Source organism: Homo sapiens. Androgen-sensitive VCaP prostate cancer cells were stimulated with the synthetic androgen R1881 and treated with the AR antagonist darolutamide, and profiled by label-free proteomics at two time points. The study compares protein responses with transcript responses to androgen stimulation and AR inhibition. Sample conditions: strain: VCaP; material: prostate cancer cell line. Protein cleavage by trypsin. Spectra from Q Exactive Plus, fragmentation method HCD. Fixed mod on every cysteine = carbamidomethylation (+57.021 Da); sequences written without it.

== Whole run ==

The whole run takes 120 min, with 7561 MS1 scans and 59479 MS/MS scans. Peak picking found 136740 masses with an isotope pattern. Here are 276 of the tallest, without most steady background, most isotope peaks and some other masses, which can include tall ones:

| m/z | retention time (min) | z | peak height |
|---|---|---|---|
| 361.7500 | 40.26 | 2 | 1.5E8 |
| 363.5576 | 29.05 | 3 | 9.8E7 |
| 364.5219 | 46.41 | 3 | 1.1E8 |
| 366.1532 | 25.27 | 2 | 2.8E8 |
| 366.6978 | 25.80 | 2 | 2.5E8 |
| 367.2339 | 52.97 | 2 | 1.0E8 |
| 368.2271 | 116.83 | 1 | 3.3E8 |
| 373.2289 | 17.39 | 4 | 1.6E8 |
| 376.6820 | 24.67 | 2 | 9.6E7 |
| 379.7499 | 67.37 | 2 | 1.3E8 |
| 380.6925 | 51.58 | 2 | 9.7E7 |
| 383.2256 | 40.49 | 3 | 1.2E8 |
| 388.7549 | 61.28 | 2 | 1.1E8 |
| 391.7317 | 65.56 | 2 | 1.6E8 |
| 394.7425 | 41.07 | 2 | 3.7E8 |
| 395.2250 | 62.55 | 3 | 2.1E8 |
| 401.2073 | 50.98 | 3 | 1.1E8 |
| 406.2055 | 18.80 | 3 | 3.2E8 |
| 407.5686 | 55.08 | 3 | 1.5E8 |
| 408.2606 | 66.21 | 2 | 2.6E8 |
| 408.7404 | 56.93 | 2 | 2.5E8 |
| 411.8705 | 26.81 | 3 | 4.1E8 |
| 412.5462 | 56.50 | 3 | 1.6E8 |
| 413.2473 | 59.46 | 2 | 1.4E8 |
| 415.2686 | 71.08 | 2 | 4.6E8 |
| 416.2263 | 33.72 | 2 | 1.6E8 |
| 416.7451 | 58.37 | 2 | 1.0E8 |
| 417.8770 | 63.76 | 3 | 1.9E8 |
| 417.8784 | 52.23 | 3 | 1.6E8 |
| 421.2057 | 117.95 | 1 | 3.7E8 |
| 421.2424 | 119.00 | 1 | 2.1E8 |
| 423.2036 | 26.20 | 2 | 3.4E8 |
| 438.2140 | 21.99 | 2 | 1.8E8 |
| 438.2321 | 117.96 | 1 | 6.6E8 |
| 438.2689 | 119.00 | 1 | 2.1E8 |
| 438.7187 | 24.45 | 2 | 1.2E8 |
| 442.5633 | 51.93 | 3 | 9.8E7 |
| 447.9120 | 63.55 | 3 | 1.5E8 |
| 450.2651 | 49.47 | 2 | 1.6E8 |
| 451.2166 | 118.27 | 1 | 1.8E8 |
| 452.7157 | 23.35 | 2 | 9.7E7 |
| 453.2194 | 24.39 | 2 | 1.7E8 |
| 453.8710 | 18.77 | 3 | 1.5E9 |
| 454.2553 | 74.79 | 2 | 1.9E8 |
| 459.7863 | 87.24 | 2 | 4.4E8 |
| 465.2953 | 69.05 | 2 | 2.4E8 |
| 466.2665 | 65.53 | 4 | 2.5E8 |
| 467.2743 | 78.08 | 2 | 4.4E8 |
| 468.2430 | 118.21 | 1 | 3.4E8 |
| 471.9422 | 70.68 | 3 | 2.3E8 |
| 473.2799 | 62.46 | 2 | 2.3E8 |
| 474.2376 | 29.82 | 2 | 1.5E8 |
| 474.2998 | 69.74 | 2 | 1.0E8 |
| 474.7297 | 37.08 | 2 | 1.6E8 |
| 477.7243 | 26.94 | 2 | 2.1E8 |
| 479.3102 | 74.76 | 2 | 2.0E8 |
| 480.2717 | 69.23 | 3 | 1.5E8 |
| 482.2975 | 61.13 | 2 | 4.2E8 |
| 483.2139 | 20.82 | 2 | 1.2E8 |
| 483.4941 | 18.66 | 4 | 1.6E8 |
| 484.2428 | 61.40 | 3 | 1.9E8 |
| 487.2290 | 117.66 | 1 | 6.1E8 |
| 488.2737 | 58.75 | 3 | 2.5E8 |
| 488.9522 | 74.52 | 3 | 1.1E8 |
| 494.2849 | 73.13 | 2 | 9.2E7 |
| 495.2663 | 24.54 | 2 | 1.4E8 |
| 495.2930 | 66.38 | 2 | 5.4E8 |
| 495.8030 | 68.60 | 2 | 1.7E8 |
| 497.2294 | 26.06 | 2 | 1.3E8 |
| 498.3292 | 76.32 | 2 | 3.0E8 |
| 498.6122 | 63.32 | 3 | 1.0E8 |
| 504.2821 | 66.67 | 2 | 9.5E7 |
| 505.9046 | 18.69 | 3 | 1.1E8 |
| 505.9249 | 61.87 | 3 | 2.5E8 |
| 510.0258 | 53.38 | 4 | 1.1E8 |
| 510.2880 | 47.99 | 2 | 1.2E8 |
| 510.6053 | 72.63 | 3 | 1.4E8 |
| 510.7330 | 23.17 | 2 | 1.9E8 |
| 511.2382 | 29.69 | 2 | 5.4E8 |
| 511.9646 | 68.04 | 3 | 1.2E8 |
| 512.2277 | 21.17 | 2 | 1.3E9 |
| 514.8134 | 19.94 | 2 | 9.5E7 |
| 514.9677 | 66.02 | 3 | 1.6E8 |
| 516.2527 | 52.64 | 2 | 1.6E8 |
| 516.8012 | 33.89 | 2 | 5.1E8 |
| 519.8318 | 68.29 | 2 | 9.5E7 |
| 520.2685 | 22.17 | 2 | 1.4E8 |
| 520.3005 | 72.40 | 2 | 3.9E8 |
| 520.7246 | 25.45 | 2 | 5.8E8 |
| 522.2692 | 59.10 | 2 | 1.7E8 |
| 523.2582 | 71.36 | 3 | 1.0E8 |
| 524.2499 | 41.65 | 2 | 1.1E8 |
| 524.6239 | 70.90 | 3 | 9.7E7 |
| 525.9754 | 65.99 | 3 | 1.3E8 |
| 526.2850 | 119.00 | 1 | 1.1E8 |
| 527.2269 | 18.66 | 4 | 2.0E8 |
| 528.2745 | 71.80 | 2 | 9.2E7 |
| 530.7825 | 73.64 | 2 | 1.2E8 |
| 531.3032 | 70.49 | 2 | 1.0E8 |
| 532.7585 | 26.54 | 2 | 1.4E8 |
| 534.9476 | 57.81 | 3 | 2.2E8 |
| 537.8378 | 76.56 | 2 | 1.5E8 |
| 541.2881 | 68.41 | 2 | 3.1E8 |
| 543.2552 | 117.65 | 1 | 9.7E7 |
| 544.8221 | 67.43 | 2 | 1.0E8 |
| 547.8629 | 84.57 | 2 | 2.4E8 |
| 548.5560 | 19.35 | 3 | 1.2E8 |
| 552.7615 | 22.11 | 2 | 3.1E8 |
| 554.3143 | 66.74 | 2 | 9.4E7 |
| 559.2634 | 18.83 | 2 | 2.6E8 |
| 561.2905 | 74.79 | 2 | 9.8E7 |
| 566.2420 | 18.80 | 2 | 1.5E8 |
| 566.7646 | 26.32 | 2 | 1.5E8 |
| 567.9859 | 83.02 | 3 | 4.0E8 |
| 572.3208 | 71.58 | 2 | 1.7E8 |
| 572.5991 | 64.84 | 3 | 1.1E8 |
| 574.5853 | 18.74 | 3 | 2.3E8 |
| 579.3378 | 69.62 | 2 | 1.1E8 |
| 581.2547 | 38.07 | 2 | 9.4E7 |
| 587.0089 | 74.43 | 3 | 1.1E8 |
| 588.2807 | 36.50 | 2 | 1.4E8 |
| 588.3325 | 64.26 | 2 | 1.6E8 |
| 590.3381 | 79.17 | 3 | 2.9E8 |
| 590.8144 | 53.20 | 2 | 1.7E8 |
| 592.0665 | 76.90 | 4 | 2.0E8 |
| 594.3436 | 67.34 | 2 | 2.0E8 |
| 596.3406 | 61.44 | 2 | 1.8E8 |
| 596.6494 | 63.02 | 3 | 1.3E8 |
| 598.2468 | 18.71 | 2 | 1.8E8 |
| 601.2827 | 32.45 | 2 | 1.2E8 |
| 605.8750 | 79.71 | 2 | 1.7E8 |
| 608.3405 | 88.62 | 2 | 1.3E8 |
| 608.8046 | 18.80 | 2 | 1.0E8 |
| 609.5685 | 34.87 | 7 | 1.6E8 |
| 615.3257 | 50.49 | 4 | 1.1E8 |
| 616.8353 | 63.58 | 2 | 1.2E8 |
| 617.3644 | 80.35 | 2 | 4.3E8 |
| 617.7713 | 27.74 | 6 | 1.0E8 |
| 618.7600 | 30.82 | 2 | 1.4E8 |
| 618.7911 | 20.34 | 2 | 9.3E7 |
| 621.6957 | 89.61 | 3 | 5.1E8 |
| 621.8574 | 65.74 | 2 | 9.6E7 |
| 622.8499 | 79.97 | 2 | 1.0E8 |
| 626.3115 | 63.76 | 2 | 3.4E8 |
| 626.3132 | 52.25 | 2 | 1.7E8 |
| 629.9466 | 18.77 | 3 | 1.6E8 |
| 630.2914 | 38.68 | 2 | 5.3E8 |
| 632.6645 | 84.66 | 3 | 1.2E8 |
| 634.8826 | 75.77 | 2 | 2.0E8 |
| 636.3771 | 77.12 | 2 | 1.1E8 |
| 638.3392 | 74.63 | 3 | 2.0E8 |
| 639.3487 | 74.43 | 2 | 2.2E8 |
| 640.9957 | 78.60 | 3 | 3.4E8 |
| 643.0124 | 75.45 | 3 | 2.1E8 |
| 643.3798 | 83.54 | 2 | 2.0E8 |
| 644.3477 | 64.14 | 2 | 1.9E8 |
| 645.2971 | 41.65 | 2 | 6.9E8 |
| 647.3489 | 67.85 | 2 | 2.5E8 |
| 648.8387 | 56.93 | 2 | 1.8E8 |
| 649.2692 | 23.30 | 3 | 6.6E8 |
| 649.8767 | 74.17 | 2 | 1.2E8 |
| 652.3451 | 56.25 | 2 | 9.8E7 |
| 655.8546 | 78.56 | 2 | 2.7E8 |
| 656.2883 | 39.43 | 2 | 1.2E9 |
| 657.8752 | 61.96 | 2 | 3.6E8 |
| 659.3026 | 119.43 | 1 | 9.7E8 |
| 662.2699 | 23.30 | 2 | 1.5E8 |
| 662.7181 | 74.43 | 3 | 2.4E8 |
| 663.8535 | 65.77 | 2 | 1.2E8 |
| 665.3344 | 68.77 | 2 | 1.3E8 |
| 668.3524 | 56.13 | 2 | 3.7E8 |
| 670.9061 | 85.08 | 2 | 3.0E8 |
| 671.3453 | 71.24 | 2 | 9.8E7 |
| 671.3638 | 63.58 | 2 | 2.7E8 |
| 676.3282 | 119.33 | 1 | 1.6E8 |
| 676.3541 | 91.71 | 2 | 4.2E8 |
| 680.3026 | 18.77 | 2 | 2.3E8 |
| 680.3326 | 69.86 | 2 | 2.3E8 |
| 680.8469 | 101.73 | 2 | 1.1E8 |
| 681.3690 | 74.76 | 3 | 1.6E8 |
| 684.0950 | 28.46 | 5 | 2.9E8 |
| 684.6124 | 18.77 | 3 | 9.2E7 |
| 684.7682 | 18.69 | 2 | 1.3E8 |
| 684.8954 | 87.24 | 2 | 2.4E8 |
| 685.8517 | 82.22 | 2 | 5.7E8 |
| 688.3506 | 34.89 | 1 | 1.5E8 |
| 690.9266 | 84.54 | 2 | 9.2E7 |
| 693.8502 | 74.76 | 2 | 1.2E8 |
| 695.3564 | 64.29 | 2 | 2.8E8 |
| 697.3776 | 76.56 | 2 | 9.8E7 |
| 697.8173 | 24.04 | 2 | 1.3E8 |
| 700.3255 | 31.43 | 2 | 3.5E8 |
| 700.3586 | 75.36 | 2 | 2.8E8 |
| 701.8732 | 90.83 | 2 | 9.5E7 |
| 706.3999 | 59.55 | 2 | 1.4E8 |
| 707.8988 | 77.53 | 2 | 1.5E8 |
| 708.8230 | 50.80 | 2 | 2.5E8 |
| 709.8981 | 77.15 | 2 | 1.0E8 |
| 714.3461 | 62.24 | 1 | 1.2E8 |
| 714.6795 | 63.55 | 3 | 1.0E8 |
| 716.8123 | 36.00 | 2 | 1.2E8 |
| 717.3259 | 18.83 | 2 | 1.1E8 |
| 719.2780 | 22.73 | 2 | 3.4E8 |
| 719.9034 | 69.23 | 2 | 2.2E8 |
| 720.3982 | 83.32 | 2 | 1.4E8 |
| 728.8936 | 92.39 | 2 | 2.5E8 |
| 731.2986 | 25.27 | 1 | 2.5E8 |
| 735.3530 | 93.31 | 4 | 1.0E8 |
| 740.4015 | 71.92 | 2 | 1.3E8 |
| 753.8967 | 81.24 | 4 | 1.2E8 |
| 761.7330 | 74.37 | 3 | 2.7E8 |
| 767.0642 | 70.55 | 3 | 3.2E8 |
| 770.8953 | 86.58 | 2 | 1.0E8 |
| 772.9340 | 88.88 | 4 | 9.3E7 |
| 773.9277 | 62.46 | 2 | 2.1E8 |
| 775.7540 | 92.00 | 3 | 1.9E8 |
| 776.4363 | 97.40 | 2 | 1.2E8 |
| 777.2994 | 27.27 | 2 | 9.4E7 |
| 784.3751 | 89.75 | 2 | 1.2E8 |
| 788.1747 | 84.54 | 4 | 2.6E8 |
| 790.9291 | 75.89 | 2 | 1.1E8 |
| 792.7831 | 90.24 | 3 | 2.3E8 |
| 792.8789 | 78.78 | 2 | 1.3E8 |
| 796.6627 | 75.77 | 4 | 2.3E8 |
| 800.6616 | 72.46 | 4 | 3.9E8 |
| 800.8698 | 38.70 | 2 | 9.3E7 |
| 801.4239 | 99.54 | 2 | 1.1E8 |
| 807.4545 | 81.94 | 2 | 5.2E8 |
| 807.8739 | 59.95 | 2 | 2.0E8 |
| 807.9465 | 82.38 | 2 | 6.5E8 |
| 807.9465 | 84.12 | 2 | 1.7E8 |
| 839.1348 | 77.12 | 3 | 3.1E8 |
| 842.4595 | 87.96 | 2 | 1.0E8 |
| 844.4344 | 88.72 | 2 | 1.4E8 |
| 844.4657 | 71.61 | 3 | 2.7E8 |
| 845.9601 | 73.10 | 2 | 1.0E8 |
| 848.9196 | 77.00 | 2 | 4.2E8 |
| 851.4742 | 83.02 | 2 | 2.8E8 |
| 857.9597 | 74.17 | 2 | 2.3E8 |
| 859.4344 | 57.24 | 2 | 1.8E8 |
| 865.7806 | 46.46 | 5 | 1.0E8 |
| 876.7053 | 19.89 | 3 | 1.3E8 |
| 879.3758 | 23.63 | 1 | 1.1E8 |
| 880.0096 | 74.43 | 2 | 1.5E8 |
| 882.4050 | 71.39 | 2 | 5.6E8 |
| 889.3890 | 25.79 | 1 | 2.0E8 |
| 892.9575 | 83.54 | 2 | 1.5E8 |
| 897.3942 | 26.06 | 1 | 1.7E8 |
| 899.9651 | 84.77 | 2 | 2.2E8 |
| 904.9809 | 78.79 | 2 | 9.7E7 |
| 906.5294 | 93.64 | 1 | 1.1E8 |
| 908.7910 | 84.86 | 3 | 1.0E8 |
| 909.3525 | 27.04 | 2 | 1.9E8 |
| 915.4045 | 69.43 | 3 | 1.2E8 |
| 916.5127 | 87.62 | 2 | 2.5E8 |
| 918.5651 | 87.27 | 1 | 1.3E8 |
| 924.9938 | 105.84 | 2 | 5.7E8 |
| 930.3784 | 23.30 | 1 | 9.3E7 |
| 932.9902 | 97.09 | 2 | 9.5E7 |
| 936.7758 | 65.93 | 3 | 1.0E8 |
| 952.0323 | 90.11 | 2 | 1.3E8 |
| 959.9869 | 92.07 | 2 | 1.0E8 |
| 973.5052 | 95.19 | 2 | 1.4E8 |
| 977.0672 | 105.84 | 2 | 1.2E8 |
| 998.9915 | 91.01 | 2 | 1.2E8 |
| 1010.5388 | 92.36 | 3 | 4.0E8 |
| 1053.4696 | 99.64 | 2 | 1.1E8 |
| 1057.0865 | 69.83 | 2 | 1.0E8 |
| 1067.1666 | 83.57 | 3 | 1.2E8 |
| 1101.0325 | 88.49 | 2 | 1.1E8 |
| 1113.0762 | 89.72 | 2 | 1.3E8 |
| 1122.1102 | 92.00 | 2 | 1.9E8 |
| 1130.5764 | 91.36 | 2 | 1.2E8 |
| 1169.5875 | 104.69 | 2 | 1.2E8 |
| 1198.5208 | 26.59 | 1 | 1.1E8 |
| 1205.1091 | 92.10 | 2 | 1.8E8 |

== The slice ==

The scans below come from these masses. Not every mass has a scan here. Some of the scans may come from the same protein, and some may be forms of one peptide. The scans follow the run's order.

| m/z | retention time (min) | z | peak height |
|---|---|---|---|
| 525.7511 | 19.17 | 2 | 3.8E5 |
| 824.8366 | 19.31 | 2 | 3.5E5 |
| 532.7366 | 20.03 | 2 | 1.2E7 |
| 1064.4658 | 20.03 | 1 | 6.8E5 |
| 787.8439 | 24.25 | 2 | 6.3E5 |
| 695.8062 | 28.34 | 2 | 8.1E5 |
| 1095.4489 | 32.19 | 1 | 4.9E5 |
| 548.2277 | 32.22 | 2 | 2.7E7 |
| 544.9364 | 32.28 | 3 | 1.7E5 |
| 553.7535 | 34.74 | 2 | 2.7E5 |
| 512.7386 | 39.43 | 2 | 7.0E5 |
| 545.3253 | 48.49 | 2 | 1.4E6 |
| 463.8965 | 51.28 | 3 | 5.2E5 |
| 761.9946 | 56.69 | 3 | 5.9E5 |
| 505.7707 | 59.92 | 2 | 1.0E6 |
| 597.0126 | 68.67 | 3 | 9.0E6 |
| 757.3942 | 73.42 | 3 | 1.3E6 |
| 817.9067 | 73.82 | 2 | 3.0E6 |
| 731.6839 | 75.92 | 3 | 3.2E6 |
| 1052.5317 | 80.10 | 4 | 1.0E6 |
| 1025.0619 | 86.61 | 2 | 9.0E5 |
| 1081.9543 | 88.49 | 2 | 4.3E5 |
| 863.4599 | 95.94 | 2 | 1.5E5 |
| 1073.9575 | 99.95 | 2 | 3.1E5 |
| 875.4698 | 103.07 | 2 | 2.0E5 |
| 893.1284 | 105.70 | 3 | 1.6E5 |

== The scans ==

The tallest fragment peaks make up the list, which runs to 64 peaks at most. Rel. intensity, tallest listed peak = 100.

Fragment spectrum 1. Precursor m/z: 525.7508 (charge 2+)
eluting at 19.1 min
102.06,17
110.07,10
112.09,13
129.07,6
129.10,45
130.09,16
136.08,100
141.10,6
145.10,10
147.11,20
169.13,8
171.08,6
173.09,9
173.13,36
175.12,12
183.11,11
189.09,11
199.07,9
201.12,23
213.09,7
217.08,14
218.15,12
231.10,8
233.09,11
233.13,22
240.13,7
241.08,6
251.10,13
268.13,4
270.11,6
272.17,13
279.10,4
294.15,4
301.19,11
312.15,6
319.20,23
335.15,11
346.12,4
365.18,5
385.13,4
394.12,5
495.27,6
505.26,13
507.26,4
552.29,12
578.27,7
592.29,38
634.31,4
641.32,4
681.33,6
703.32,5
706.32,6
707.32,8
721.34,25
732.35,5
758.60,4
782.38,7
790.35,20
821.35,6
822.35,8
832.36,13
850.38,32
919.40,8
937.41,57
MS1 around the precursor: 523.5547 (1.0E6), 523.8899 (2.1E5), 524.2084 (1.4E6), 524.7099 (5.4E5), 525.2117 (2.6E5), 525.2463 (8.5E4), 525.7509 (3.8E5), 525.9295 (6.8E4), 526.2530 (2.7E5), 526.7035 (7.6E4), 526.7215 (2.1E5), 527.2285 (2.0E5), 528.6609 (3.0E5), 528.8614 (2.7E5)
Candidate sequences: {"ISEESGETAK": 0.99}
From: Calcineurin-binding protein cabin-1 (CABIN1, Q9Y6J0)
Annotated peaks:
937.41: y9
129.10: y1-H2O
592.29: y6
173.13: a2
850.38: y8
721.34: y7
319.20: y3
201.12: b2
147.11: y1
102.06: imm E
130.09: y1-NH3
217.08: internal SE
832.36: y8-H2O
505.26: y5
218.15: y2
189.09: internal SE-CO
301.19: y3-H2O
183.11: b2-H2O
145.10: internal TA-CO
173.09: internal TA
199.07: internal SE-H2O
231.10: internal ET
919.40: y9-H2O
213.09: internal ET-H2O
312.15: b3-H2O
703.32: y7-H2O
346.12: internal SEE

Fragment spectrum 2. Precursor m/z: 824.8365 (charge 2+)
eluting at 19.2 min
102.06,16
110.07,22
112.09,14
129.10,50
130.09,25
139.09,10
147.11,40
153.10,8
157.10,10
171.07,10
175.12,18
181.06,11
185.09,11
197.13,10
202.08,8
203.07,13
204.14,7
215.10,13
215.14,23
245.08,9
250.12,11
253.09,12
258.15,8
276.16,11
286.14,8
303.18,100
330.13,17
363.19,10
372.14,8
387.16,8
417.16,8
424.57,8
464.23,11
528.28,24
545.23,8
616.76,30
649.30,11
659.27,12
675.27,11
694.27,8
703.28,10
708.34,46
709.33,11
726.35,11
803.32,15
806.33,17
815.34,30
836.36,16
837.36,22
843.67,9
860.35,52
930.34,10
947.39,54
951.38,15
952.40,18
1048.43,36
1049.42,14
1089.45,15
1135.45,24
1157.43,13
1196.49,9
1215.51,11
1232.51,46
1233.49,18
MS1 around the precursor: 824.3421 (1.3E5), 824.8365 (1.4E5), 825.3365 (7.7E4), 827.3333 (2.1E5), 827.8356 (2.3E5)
Candidate sequences: {"VDDSPSTSGGSSD[Dehydrated]GDQR": 0.40, "VDDSPSTSGGSSDGD[Dehydrated]QR": 0.35, "VDDSPSTSGGSS[Dehydrated]DGDQR": 0.10}
From: Ubiquitin-conjugating enzyme E2 E2 (UBE2E2, Q96LR5)
Annotated peaks (top candidate):
303.18: y2
947.39: y10
860.35: y9
1232.51: y13
1048.43: y11
616.76: y13++
1135.45: y12
175.12: y1
330.13: b3
803.32: y8
112.09: imm R-NH3
215.10: b2
659.27: y6
930.34: y10-NH3
417.16: b4
202.08: internal SGG
286.14: internal PST

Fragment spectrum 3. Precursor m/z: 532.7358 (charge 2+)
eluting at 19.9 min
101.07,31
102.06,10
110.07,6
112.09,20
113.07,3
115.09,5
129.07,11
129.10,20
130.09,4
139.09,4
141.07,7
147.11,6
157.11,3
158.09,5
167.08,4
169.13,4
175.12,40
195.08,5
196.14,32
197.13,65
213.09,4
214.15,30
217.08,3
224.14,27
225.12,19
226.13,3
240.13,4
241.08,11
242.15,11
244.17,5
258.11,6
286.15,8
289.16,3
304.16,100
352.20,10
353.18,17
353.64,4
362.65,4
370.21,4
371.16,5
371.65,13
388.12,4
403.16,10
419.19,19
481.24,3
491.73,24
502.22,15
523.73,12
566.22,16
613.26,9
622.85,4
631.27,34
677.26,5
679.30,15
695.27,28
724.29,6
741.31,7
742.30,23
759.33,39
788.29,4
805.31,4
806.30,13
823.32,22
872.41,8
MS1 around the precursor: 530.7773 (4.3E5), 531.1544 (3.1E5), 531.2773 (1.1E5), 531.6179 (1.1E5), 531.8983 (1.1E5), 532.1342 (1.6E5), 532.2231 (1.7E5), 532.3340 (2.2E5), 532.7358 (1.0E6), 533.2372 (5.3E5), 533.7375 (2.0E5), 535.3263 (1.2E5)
Candidate sequences: {"QLQEM[Oxidation]DER": 0.99}
From: Formin-binding protein 1-like (FNBP1L, Q5T0N5)
Annotated peaks:
304.16: y2
175.12: y1
759.33: y6-CH4SO
631.27: y5-CH4SO
101.07: a1
214.15: a2
695.27: y5
224.14: b2-H2O
823.32: y6
112.09: imm R-NH3
419.19: y3
225.12: b2-NH3
353.18: b3-NH3
566.22: y4
502.22: y4-CH4SO
806.30: y6-NH3
523.73: precursor-H2O++
242.15: b2
403.16: y6-H2O++
352.20: b3-H2O
102.06: imm E
872.41: y7-CH4SO
286.15: y2-H2O
258.11: internal QE
158.09: y1-NH3
677.26: y5-H2O
370.21: b3
157.11: y1-H2O
481.24: b4-H2O

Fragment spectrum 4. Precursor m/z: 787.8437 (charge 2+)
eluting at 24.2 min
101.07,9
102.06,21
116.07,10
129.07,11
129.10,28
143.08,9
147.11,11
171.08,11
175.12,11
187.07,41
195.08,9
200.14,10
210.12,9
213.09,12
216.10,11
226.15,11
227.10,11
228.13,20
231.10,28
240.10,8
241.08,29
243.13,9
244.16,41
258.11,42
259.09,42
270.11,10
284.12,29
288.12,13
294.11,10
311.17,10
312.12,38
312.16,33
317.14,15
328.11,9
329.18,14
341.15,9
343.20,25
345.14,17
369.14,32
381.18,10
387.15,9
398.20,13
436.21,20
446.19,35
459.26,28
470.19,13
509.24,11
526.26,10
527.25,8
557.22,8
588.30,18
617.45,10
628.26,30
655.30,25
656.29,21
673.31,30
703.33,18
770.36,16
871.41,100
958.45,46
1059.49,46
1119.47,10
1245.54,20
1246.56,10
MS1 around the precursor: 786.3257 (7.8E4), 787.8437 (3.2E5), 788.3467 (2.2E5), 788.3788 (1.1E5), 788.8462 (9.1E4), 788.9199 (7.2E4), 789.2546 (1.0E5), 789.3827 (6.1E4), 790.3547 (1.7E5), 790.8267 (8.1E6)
Candidate sequences: {"EEAGETSPADESGAPK": 0.99}
From: Zinc fingers and homeoboxes protein 1 (ZHX1, Q9UKY1)
Annotated peaks:
871.41: y9
1059.49: y11
958.45: y10
259.09: b2
258.11: internal EAG
187.07: internal GE
244.16: y2
312.12: b3-H2O
369.14: b4-H2O
241.08: b2-H2O
284.12: internal PAD
459.26: y5
129.10: y1-H2O
231.10: a2
102.06: a1
436.21: y9++
588.30: y6
703.33: y7
345.14: internal ESGA
288.12: internal GET
129.07: internal AG
147.11: y1
226.15: y2-H2O
216.10: internal SGA
270.11: internal GET-H2O
101.07: internal AG-CO
387.15: b4
240.10: internal EAG-H2O
557.22: internal PADESG

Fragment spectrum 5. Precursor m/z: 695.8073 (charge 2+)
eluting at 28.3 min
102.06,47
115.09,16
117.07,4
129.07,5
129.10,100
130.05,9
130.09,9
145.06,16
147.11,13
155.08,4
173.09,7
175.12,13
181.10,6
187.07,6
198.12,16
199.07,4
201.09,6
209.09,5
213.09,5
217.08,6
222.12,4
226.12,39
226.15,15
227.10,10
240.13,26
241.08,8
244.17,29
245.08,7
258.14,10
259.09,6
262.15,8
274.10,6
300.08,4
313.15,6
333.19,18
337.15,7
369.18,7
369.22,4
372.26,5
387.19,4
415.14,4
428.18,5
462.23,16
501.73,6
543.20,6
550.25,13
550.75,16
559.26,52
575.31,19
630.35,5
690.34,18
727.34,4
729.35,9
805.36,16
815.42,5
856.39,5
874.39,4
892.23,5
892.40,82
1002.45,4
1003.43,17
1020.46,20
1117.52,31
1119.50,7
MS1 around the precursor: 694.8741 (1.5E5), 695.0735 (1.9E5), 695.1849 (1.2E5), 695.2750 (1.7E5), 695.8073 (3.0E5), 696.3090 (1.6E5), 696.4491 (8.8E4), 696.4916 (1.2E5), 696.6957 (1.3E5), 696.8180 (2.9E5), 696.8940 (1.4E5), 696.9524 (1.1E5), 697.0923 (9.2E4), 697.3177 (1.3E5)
Candidate sequences: {"SGEPQSDDIEASR": 0.99}
From: Ubiquitin-protein ligase E3A (UBE3A, Q05086)
Annotated peaks:
892.40: y8
559.26: y10++
102.06: imm E
226.12: internal PQ
1117.52: y10
1020.46: y9
575.31: y5
690.34: y6
333.19: y3
1003.43: y9-NH3
145.06: b2
805.36: y7
462.23: y4
198.12: internal PQ-CO
550.75: y10-NH3++
175.12: y1
550.25: y10-H2O++
227.10: internal EP
262.15: y2
173.09: internal EA-CO
274.10: b3
201.09: internal EA
501.73: y9-H2O++
187.07: internal GE
543.20: internal PQSDD
313.15: internal PQS
209.09: internal EP-H2O
428.18: internal PQSD
117.07: a2
874.39: y8-H2O
1002.45: y9-H2O

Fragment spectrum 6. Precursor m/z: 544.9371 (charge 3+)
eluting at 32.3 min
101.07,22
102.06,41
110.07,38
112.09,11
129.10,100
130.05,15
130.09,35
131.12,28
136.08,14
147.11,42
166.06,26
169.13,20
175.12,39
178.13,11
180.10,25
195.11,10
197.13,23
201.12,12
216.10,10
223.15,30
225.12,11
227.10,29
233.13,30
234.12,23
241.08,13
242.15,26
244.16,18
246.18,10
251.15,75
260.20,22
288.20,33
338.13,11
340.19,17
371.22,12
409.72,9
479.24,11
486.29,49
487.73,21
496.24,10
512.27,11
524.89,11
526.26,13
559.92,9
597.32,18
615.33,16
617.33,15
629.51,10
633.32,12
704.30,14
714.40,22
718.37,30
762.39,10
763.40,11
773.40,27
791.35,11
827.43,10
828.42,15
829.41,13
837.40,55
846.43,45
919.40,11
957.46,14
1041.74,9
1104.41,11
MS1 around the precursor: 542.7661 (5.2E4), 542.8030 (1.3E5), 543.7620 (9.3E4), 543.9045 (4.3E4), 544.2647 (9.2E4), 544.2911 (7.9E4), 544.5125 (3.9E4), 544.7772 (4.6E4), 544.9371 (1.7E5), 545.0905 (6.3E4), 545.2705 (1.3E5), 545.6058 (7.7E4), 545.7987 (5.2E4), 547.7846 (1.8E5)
Candidate sequences: {"KTEESESQVEPEIK": 0.99}
From: Sentrin-specific protease 6 (SENP6, Q9GZR1)
Annotated peaks:
129.10: y1-H2O
486.29: y4
147.11: y1
102.06: imm E
130.09: y1-NH3
180.10: b3++
714.40: y6
260.20: y2
101.07: imm Q
597.32: y5-H2O
615.33: y5
791.35: b7
919.40: b8

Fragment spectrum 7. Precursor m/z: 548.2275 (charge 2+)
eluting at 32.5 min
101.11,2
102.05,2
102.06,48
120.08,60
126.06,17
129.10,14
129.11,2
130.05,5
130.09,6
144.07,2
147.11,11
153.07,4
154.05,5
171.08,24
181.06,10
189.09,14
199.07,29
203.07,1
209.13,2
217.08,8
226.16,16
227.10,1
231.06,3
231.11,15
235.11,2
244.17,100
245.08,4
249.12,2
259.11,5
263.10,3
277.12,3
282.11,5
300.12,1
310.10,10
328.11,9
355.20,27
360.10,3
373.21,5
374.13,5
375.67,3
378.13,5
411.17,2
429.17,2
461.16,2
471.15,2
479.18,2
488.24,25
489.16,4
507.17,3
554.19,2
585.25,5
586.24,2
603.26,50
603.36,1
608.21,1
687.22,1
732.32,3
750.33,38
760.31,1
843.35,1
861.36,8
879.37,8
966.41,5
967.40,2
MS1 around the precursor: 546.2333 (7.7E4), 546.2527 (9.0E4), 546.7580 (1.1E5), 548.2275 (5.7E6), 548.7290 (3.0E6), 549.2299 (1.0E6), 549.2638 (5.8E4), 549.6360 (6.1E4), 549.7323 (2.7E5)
Candidate sequences: {"ESEFDDEPK": 0.99}
From: Thyroid hormone receptor-associated protein 3 (THRAP3, Q9Y2W1)
Annotated peaks:
244.17: y2
120.08: imm F
603.26: y5
102.06: a1
750.33: y6
199.07: b2-H2O
355.20: y3-H2O
488.24: y4
226.16: y2-H2O
189.09: a2
129.10: y1-H2O
147.11: y1
328.11: b3-H2O
879.37: y7
861.36: y7-H2O
217.08: b2
130.09: y1-NH3
585.25: y5-H2O
373.21: y3
966.41: y8
378.13: internal FDD
259.11: internal EF-H2O
245.08: internal DE
732.32: y6-H2O
231.06: internal DD
263.10: internal FD
360.10: internal DDE
277.12: internal EF
375.67: y6++
507.17: internal EFDD
249.12: internal EF-CO
586.24: y5-NH3
479.18: internal SEFD
235.11: internal FD-CO
101.11: imm K
227.10: internal EP
203.07: internal DD-CO
608.21: b5

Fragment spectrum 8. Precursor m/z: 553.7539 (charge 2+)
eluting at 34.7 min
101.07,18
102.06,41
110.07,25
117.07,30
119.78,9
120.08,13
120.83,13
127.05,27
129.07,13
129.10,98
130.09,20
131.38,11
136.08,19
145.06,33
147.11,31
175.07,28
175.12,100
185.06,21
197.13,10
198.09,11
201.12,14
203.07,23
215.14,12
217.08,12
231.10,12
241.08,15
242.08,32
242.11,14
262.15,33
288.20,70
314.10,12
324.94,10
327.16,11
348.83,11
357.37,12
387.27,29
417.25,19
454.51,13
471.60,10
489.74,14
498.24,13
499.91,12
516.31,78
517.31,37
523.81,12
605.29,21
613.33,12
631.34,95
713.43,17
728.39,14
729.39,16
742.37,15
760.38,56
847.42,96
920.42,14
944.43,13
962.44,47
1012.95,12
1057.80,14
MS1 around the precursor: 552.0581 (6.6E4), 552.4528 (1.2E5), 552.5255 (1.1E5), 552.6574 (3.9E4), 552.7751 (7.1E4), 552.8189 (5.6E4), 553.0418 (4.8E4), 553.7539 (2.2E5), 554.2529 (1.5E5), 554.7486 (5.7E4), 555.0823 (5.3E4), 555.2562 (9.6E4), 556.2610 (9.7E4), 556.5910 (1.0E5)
Candidate sequences: {"GSDSEDEVLR": 0.99}
From: RNA polymerase-associated protein LEO1 (LEO1, Q8WVC0)
Annotated peaks:
175.12: y1
847.42: y7
631.34: y5
516.31: y4
288.20: y2
760.38: y6
962.44: y8
102.06: imm E
145.06: b2
242.08: b3-H2O
117.07: a2
387.27: y3
175.07: internal SD-CO
127.05: b2-H2O
203.07: internal SD
185.06: internal SD-H2O
742.37: y6-H2O
944.43: y8-H2O
217.08: internal SE
613.33: y5-H2O

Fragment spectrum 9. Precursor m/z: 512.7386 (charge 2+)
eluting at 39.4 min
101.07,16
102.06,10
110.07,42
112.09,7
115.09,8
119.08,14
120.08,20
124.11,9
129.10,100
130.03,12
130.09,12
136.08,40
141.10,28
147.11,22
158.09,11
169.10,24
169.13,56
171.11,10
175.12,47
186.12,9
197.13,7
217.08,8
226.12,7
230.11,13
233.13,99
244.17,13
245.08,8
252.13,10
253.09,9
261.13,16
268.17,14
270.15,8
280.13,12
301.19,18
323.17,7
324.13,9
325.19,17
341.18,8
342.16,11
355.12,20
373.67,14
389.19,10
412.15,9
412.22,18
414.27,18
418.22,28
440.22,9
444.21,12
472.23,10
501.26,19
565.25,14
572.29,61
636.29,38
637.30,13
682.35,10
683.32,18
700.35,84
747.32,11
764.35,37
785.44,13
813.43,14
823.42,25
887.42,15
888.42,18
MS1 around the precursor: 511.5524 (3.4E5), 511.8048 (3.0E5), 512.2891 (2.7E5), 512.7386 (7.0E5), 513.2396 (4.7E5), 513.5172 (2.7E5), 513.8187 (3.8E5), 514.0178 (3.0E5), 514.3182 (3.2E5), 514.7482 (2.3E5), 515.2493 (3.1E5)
Candidate sequences: {"M[Oxidation]LQAM[Oxidation]GWR": 0.99}
From: RNA-binding protein 5 (RBM5, P52756)
Annotated peaks:
233.13: a2
700.35: y6-CH4SO
572.29: y5-CH4SO
175.12: y1
636.29: y5
764.35: y6
418.22: y3
501.26: y4-CH4SO
325.19: b3-CH4SO
101.07: imm Q
261.13: b2
813.43: y7-CH4SO
565.25: y4
747.32: y6-NH3
158.09: y1-NH3
389.19: b3
197.13: b2-CH4SO
112.09: imm R-NH3

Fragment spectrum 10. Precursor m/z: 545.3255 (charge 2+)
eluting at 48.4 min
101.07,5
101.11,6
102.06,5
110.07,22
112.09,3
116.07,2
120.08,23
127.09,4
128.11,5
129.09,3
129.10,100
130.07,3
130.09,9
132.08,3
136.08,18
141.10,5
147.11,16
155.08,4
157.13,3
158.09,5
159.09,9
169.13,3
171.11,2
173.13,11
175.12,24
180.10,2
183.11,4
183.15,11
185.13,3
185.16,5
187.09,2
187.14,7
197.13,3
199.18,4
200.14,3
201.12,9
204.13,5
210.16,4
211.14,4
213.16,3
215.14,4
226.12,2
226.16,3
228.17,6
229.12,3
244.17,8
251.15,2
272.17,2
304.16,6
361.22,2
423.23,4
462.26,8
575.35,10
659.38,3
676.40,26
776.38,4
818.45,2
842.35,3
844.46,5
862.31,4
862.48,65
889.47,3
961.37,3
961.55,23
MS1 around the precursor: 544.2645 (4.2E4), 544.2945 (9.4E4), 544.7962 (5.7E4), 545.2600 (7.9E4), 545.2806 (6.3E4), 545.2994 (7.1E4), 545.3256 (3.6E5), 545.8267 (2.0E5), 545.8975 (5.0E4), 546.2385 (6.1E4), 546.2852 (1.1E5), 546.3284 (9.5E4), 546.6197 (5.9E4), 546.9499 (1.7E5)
Candidate sequences: {"KVWTITSVR": 0.99}
From: Isoform Beta of Nucleolar and coiled-body phosphoprotein 1 (NOLC1, Q14978-2)
Annotated peaks:
862.48: y7
676.40: y6
175.12: y1
961.55: y8
575.35: y5
159.09: imm W
462.26: y4
101.11: a1
228.17: b2
844.46: y7-H2O
158.09: y1-NH3
210.16: b2-H2O
211.14: b2-NH3
423.23: y7-NH3++
112.09: imm R-NH3
659.38: y6-NH3
361.22: y3

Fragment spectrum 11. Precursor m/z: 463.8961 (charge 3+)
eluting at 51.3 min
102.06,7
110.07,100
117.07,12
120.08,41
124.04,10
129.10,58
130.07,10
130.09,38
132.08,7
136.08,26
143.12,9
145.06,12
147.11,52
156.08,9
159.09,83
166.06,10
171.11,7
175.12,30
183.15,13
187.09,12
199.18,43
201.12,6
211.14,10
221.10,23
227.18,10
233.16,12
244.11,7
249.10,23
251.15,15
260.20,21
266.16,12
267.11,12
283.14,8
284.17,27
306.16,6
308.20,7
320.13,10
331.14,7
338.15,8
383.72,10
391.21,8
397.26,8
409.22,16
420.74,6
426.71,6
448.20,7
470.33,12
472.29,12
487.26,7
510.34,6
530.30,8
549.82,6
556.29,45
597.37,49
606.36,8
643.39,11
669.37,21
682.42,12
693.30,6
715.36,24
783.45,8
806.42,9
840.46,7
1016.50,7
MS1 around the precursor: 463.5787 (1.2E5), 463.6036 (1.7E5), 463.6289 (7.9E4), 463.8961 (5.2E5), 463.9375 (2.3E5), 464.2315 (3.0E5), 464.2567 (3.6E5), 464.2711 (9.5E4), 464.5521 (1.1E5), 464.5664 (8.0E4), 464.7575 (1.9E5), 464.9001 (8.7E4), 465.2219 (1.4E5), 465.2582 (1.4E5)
Candidate sequences: {"EHAVM[Oxidation]HLFYAR": 0.99}
From: Leucine--tRNA ligase, mitochondrial (LARS2, Q15031)
Annotated peaks:
110.07: imm H
556.29: y4
120.08: imm F
175.12: y1
136.08: imm Y
249.10: b2-H2O
669.37: y5
409.22: y3
267.11: b2
320.13: b3-H2O
806.42: y6
391.21: y3-H2O
338.15: b3
102.06: a1

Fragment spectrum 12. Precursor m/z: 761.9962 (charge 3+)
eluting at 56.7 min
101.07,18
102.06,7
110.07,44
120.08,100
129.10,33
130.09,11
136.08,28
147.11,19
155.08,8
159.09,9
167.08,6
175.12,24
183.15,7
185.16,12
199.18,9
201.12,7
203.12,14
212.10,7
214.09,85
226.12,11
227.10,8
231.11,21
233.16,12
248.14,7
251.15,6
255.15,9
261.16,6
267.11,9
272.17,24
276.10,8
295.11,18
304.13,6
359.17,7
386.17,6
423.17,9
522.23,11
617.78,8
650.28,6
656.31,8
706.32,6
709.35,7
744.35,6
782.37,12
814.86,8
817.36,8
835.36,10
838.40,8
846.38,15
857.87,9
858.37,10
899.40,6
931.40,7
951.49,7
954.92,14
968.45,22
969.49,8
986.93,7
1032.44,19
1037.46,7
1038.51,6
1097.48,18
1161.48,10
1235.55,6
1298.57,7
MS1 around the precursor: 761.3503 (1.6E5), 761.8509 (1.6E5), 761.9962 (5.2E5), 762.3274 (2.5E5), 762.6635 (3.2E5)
Candidate sequences: {"FM[Oxidation]QFSSLEHEGEYYM[Oxidation]TPR": 0.99}
From: Calcium uptake protein 2, mitochondrial (MICU2, Q8IYU8)
Annotated peaks:
120.08: imm F
110.07: imm H
136.08: imm Y
272.17: y2
175.12: y1
968.45: y8-CH4SO
231.11: b2-CH4SO
1032.44: y8
101.07: imm Q
295.11: b2
1097.48: y9-CH4SO
846.38: y6
858.37: y14++ isotope
1161.48: y9
423.17: b3
255.15: y2-NH3
857.87: y14++
102.06: imm E
1298.57: y10
359.17: b3-CH4SO
986.93: y16-NH3++
931.40: y15++
899.40: y15-CH4SO++

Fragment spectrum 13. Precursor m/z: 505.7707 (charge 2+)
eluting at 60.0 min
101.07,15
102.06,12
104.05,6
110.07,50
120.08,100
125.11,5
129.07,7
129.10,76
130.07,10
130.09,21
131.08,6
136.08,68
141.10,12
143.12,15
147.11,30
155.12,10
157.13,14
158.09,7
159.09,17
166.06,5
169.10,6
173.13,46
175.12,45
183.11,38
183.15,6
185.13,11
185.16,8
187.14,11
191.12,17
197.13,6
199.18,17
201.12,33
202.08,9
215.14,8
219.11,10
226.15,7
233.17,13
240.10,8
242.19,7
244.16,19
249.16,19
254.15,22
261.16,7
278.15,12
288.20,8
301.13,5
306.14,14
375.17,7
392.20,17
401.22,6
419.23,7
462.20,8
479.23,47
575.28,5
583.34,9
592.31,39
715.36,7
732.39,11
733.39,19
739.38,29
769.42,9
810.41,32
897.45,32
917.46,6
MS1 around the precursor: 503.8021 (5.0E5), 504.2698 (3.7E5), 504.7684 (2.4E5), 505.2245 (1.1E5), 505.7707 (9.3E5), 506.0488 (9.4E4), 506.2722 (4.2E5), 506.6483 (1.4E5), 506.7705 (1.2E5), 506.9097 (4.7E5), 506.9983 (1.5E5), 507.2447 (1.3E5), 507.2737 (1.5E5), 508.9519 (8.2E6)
Candidate sequences: {"LSAFLSNMK": 0.99}
From: Fatty-acid amide hydrolase 1 (FAAH, O00519)
Annotated peaks:
120.08: imm F
129.10: y1-H2O
479.23: y4
173.13: a2
592.31: y5
183.11: b2-H2O
201.12: b2
810.41: y7
897.45: y8
147.11: y1
739.38: y6
254.15: b3-H2O
130.09: y1-NH3
244.16: a3
733.39: b7
392.20: y3
191.12: internal AF-CO
306.14: internal SAF
233.17: internal FL-CO
278.15: y2
219.11: internal AF
202.08: internal SN
462.20: y4-NH3
261.16: internal FL
419.23: b4
375.17: y3-NH3
104.05: imm M
401.22: b4-H2O
575.28: y5-NH3

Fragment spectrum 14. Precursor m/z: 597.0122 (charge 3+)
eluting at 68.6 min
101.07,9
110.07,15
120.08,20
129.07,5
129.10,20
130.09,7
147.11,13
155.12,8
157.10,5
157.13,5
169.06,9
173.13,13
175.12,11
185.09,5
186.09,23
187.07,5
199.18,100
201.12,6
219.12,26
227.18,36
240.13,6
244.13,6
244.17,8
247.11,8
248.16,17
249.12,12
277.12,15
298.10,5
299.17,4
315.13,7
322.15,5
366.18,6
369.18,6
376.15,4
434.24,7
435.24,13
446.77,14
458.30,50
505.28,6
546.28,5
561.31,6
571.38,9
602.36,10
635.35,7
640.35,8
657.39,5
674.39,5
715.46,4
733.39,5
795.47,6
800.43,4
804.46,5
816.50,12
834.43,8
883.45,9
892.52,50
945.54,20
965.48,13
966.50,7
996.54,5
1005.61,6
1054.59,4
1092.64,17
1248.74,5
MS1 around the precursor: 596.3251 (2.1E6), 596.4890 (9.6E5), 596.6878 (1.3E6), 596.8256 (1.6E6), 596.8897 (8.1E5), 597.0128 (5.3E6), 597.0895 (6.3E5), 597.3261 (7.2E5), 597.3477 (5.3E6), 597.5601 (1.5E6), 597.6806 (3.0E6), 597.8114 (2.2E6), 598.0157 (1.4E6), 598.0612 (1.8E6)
Candidate sequences: {"LLGQEGVSLPSHLPLTK": 0.99}
From: Cyclic AMP-responsive element-binding protein 3-like protein 4 (CREB3L4, Q8TEY5)
Annotated peaks:
199.18: a2
892.52: y8
458.30: y4
227.18: b2
186.09: internal GQ
129.10: y1-H2O
1092.64: y10
248.16: y2
110.07: imm H
446.77: y8++
173.13: internal SL-CO
147.11: y1
435.24: internal LPSH
169.06: internal EG-H2O
101.07: imm Q
571.38: y5
130.09: y1-NH3
315.13: internal GQE
1005.61: y9
244.13: internal GVS
795.47: y7
201.12: internal SL
322.15: internal PSH
1248.74: y12
185.09: internal PS
157.10: internal GV
187.07: internal EG
299.17: internal LGQ

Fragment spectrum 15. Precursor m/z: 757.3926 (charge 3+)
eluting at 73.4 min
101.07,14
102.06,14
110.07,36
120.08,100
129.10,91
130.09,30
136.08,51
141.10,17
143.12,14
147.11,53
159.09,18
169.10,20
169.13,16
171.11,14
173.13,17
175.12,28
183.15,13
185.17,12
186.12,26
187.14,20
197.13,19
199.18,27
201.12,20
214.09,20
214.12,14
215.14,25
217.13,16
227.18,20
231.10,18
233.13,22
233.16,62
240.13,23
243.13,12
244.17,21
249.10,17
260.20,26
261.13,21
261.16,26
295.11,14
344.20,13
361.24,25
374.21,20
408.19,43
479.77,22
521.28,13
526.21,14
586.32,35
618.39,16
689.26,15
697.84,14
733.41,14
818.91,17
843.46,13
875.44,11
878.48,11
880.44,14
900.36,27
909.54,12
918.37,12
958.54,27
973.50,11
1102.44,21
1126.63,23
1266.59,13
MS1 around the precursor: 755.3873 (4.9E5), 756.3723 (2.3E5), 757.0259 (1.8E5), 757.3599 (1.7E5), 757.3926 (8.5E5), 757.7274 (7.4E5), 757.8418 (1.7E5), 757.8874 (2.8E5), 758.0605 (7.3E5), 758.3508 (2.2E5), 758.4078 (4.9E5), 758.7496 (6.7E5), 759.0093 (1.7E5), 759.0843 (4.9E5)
Candidate sequences: {"LFM[Oxidation]LLLEKEEQM[Oxidation]DGTVTLK": 0.99}
From: DNA damage-binding protein 1 (DDB1, Q16531)
Annotated peaks:
120.08: imm F
129.10: y1-H2O
233.16: a2
147.11: y1
408.19: b3
130.09: y1-NH3
261.16: b2
260.20: y2
361.24: y3
374.21: internal M[Oxidation]LL
818.91: y14++
618.39: y6
101.07: imm Q
697.84: y12++
102.06: imm E
733.41: y7
880.44: y8
344.20: b3-CH4SO
521.28: b4
1266.59: y11
875.44: y15++

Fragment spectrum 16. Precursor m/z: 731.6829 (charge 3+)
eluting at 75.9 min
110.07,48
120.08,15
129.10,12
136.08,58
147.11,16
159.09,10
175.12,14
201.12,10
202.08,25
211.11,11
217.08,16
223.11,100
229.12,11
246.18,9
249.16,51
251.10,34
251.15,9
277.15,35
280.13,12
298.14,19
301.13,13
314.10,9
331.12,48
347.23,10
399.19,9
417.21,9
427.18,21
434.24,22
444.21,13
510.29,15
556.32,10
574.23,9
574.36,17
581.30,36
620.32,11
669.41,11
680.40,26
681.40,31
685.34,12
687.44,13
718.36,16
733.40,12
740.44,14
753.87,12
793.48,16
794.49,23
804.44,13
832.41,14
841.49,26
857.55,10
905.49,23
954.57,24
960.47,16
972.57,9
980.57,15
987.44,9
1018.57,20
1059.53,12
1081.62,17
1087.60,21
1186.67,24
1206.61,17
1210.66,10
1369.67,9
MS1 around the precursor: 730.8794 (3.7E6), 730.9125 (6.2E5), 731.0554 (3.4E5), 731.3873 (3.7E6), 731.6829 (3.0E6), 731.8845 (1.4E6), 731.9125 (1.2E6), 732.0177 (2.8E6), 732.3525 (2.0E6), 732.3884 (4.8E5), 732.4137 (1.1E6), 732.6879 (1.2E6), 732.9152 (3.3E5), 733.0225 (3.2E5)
Candidate sequences: {"[Formyl]-VTSEELHYFVQNHFTSAR": 0.90}
From: Cytochrome b-c1 complex subunit 2, mitochondrial (UQCRC2, P22695)
Annotated peaks:
136.08: imm Y
110.07: imm H
581.30: y5
434.24: y4
427.18: b4-H2O
298.14: b3-H2O
1206.61: y10
960.47: y8
718.36: y6
120.08: imm F
175.12: y1
832.41: y7
753.87: y12++
685.34: y11++
1059.53: y9
211.11: b2-H2O
229.12: b2
201.12: a2
1369.67: y11
574.23: b5
987.44: b8

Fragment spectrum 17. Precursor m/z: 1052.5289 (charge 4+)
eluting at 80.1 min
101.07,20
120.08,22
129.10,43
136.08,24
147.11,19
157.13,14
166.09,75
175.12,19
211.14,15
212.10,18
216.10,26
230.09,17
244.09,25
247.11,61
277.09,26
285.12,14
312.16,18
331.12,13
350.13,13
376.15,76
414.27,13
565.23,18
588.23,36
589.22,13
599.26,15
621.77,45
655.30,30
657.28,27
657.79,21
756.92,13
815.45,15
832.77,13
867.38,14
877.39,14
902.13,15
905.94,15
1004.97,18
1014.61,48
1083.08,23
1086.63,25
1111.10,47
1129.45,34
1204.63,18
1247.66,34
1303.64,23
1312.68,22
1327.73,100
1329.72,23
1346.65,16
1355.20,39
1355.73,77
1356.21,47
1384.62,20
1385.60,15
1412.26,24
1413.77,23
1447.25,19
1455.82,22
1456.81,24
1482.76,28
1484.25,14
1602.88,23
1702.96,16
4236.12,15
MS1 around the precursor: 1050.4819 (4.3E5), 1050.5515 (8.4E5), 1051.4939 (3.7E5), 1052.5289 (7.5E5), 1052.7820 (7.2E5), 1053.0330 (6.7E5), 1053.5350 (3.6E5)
Candidate sequences: {"VM[Oxidation]EPDPNSENIAAISQ[Deamidated]SSVGSDLFVFKPSEPRPLYIQK": 0.35, "none of these": 0.65}
From: WD repeat-containing protein 75 (WDR75, Q8IWA0), if the peptide is right
Annotated peaks:
1327.73: y11
1355.73: y24++
376.15: b3
247.11: b2
1014.61: y8
1111.10: y19++
129.10: y1-H2O
588.23: b5
1129.45: b10
1247.66: y22++
655.30: internal PNSENI
136.08: imm Y
1456.81: y12 isotope
1412.26: y25++
1602.88: y13
120.08: imm F
1455.82: y12
1384.62: b13
101.07: imm Q
147.11: y1
312.16: b3-CH4SO
331.12: internal NSE

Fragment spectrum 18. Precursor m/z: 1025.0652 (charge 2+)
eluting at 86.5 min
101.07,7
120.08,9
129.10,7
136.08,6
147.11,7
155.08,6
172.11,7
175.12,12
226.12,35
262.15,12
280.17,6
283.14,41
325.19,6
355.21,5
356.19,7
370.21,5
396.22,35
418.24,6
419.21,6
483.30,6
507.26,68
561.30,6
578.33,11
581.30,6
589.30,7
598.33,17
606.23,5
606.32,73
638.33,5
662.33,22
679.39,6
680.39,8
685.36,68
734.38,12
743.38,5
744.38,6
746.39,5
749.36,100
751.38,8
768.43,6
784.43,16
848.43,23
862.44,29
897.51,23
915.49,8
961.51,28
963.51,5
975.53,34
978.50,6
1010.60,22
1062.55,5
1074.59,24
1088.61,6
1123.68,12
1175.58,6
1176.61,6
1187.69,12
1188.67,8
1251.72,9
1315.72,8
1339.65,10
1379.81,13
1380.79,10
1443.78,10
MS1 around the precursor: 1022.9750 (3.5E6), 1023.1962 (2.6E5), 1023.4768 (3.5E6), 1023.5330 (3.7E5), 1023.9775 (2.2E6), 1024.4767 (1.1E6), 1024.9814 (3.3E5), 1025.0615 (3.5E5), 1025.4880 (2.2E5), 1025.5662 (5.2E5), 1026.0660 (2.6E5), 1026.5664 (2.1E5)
Candidate sequences: {"[Gln->pyro-Glu]-QLGPQVQQIILVSPM[Oxidation]GVSR": 0.99}
From: General vesicular transport factor p115 (USO1, O60763)
Annotated peaks:
749.36: y7
606.32: b6
685.36: y7-CH4SO
507.26: b5
283.14: internal GPQ
396.22: internal LGPQ
226.12: internal PQ
975.53: b9
862.44: b8
961.51: y9
1074.59: y10
848.43: y8
897.51: y9-CH4SO
1010.60: y10-CH4SO
662.33: y6
598.33: y6-CH4SO
784.43: y8-CH4SO
1123.68: y11-CH4SO
262.15: y2
175.12: y1
734.38: b7
1187.69: y11
578.33: a6
1315.72: y12
589.30: b6-NH3
101.07: imm Q
356.19: internal QVQ
581.30: internal PQVQQ
155.08: internal GP
325.19: internal PQV
418.24: y4
1088.61: b10
370.21: internal QQI

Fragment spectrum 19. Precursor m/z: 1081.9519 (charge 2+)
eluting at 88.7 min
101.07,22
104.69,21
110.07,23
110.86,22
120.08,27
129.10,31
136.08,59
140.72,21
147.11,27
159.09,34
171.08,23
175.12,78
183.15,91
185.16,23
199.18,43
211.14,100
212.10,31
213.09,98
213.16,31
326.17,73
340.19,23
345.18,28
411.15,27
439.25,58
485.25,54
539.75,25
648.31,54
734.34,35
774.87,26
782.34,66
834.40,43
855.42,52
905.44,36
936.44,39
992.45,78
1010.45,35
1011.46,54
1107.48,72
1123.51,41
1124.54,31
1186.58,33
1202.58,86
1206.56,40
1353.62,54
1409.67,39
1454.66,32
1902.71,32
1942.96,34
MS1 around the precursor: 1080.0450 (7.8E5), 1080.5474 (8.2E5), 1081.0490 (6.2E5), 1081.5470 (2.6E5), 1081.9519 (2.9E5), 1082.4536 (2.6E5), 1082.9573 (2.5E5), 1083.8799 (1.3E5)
Candidate sequences: {"ETDTM[Oxidation]DTFVDSAWYYFR": 0.99}
From: Leucine--tRNA ligase, mitochondrial (LARS2, Q15031)
Annotated peaks:
213.09: b2-H2O
175.12: y1
992.45: y7
1107.48: y8
136.08: imm Y
648.31: y4
485.25: y3
1353.62: y10
834.40: y5
1206.56: y9
905.44: y6
159.09: imm W
1454.66: y11
120.08: imm F

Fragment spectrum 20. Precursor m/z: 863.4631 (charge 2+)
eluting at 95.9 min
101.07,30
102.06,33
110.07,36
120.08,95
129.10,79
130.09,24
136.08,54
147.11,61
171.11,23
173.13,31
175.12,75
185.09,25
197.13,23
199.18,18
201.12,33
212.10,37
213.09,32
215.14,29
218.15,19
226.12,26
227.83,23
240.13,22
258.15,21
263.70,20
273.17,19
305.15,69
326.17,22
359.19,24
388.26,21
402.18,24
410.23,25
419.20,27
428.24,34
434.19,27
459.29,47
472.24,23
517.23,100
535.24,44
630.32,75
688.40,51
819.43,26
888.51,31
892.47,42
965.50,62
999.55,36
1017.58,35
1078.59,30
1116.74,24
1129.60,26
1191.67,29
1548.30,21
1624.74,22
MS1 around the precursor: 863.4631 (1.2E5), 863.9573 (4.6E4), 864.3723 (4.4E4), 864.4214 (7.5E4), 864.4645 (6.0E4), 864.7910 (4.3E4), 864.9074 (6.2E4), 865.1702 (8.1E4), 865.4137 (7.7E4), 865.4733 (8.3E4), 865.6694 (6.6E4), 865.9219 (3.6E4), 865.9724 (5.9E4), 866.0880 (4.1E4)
Candidate sequences: {"[Formyl]-YLETLLYSQQQLAK": 0.90}
From: Sorting nexin-1 (SNX1, Q13596)
Annotated peaks:
517.23: b4-H2O
129.10: y1-H2O
630.32: b5-H2O
305.15: b2
965.50: y8
147.11: y1
136.08: imm Y
459.29: y4
535.24: b4
102.06: imm E
201.12: y2-NH3
101.07: imm Q
1078.59: y9
1191.67: y10
434.19: b3
130.09: y1-NH3
218.15: y2

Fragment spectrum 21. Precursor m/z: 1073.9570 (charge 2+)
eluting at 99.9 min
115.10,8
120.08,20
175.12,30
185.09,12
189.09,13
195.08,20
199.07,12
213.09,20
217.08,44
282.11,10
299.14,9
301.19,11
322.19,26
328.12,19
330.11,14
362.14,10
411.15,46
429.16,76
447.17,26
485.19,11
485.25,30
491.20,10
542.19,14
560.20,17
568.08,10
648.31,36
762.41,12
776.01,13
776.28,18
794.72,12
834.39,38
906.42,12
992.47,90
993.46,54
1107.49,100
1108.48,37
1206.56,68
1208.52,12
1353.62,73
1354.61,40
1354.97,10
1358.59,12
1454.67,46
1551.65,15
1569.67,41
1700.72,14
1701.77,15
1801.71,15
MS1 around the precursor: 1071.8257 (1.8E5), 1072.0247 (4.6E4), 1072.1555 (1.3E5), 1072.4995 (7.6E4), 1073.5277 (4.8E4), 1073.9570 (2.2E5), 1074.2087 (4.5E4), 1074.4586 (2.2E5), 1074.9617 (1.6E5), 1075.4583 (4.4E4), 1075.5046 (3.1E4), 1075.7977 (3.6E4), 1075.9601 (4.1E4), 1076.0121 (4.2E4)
Compared with scan 19, this peptide measures about 15.99 Da lighter. Shared peaks include scan 19's y3, y4, y5, y7, y8, y9, y10 and y11.
Candidate sequences: {"ETDTMDTFVDSAWYYFR": 0.99}
From: Leucine--tRNA ligase, mitochondrial (LARS2, Q15031)
Annotated peaks:
1107.49: y8
992.47: y7
429.16: b4-H2O
1353.62: y10
1206.56: y9
1454.67: y11
217.08: internal TD
834.39: y5
648.31: y4
485.25: y3
175.12: y1
322.19: y2
447.17: b4
213.09: b2-H2O
120.08: imm F
328.12: b3-H2O
776.28: b7-H2O
560.20: b5-H2O
1700.72: y13
189.09: internal TD-CO
199.07: internal TD-H2O

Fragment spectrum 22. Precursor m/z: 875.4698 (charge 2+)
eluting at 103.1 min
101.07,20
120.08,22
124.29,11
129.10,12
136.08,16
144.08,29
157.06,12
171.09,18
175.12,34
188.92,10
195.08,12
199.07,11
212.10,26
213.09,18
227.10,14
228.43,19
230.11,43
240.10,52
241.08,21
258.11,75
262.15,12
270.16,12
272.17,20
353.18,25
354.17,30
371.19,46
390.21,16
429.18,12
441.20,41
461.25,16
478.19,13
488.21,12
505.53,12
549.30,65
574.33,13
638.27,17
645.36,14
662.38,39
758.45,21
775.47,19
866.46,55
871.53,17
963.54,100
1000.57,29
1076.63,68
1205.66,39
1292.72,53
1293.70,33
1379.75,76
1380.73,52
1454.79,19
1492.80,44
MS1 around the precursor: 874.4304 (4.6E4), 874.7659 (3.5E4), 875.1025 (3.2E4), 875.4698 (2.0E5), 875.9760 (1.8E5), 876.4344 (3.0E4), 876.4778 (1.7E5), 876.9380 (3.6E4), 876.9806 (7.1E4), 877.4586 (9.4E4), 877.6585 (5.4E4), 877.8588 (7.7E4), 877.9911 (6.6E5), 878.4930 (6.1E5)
Candidate sequences: {"QELSSELSTLLSSLSR": 0.90}
From: Nucleoporin NUP188 (NUP188, Q5SRE5)
Annotated peaks:
963.54: y9
1379.75: y13
258.11: b2
1076.63: y10
549.30: y5
866.46: precursor-H2O++
1292.72: y12
240.10: b2-H2O
371.19: b3
230.11: a2
441.20: b4-NH3
1205.66: y11
662.38: y6
175.12: y1
354.17: b3-NH3
353.18: b3-H2O
241.08: b2-NH3
758.45: y7-NH3
101.07: a1
775.47: y7
262.15: y2

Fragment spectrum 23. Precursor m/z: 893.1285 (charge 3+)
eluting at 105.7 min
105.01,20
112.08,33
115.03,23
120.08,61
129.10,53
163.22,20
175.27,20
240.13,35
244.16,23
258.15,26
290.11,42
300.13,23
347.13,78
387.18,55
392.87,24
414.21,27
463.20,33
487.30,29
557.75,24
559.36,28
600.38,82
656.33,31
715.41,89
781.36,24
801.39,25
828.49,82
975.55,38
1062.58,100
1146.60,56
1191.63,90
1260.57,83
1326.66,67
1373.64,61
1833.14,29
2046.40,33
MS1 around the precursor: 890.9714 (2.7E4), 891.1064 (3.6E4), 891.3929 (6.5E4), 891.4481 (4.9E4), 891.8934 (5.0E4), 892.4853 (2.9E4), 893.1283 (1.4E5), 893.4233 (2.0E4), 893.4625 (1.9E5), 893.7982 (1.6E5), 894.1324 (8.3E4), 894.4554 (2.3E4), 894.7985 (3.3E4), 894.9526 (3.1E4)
Candidate sequences: {"[Formyl]-KTEPATGFIDGDLIESFLDISRPK": 0.70, "KT[Formyl]EPATGFIDGDLIESFLDISRPK": 0.20}
From: DNA damage-binding protein 1 (DDB1, Q16531)
Annotated peaks (top candidate):
1062.58: y9
1191.63: y10
715.41: y6
1260.57: b12
600.38: y5
828.49: y7
1373.64: b13
120.08: imm F
387.18: b3
129.10: a1
975.55: y8
240.13: b2-H2O
656.33: b6
487.30: y4
258.15: b2
244.16: y2

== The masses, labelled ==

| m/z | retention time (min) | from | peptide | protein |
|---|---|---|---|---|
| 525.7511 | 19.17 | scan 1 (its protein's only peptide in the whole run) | ISEESGETAK | CABIN1 (rests on one peptide) |
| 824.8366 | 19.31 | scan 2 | VDDSPSTSGGSSD[Dehydrated]GDQR (site uncertain) | UBE2E2 |
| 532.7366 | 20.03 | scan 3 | QLQEM[Oxidation]DER | FNBP1L |
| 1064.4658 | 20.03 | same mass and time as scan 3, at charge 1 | QLQEM[Oxidation]DER | FNBP1L |
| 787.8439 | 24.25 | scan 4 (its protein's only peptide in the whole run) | EEAGETSPADESGAPK | ZHX1 (rests on one peptide) |
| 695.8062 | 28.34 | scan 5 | SGEPQSDDIEASR | UBE3A |
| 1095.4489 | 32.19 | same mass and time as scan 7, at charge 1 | ESEFDDEPK | THRAP3 |
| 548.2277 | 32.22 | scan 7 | ESEFDDEPK | THRAP3 |
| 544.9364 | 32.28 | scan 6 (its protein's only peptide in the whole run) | KTEESESQVEPEIK | SENP6 (rests on one peptide) |
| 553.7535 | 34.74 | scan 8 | GSDSEDEVLR | LEO1 |
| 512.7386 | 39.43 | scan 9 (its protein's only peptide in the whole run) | M[Oxidation]LQAM[Oxidation]GWR | RBM5 (rests on one peptide) |
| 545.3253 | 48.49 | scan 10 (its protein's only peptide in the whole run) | KVWTITSVR | NOLC1 (rests on one peptide) |
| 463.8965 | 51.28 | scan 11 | EHAVM[Oxidation]HLFYAR | LARS2 |
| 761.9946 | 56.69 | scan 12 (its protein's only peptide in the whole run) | FM[Oxidation]QFSSLEHEGEYYM[Oxidation]TPR | MICU2 (rests on one peptide) |
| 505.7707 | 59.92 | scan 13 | LSAFLSNMK | FAAH |
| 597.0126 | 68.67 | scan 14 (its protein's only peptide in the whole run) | LLGQEGVSLPSHLPLTK | CREB3L4 (rests on one peptide) |
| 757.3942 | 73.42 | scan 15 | LFM[Oxidation]LLLEKEEQM[Oxidation]DGTVTLK | DDB1 |
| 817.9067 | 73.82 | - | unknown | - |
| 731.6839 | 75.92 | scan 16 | [Formyl]-VTSEELHYFVQNHFTSAR | UQCRC2 |
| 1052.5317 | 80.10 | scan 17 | VM[Oxidation]EPDPNSENIAAISQ[Deamidated]SSVGSDLFVFKPSEPRPLYIQK (only a guess) | WDR75, if the peptide is right |
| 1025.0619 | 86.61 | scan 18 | [Gln->pyro-Glu]-QLGPQVQQIILVSPM[Oxidation]GVSR | USO1 |
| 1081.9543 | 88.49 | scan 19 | ETDTM[Oxidation]DTFVDSAWYYFR | LARS2 |
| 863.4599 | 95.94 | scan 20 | [Formyl]-YLETLLYSQQQLAK | SNX1 |
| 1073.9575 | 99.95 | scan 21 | ETDTMDTFVDSAWYYFR | LARS2 |
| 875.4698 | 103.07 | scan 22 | QELSSELSTLLSSLSR | NUP188 |
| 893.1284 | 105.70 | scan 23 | [Formyl]-KTEPATGFIDGDLIESFLDISRPK (site uncertain) | DDB1 |

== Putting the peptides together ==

- Scans 11, 19 and 21: 2 peptides of Leucine--tRNA ligase, mitochondrial (LARS2, Q15031). These scans cover residues 516-532 and 562-572 of its 903 residues.
- Scans 15 and 23: 2 peptides of DNA damage-binding protein 1 (DDB1, Q16531). These scans cover residues 280-298 and 1081-1104 of its 1140 residues.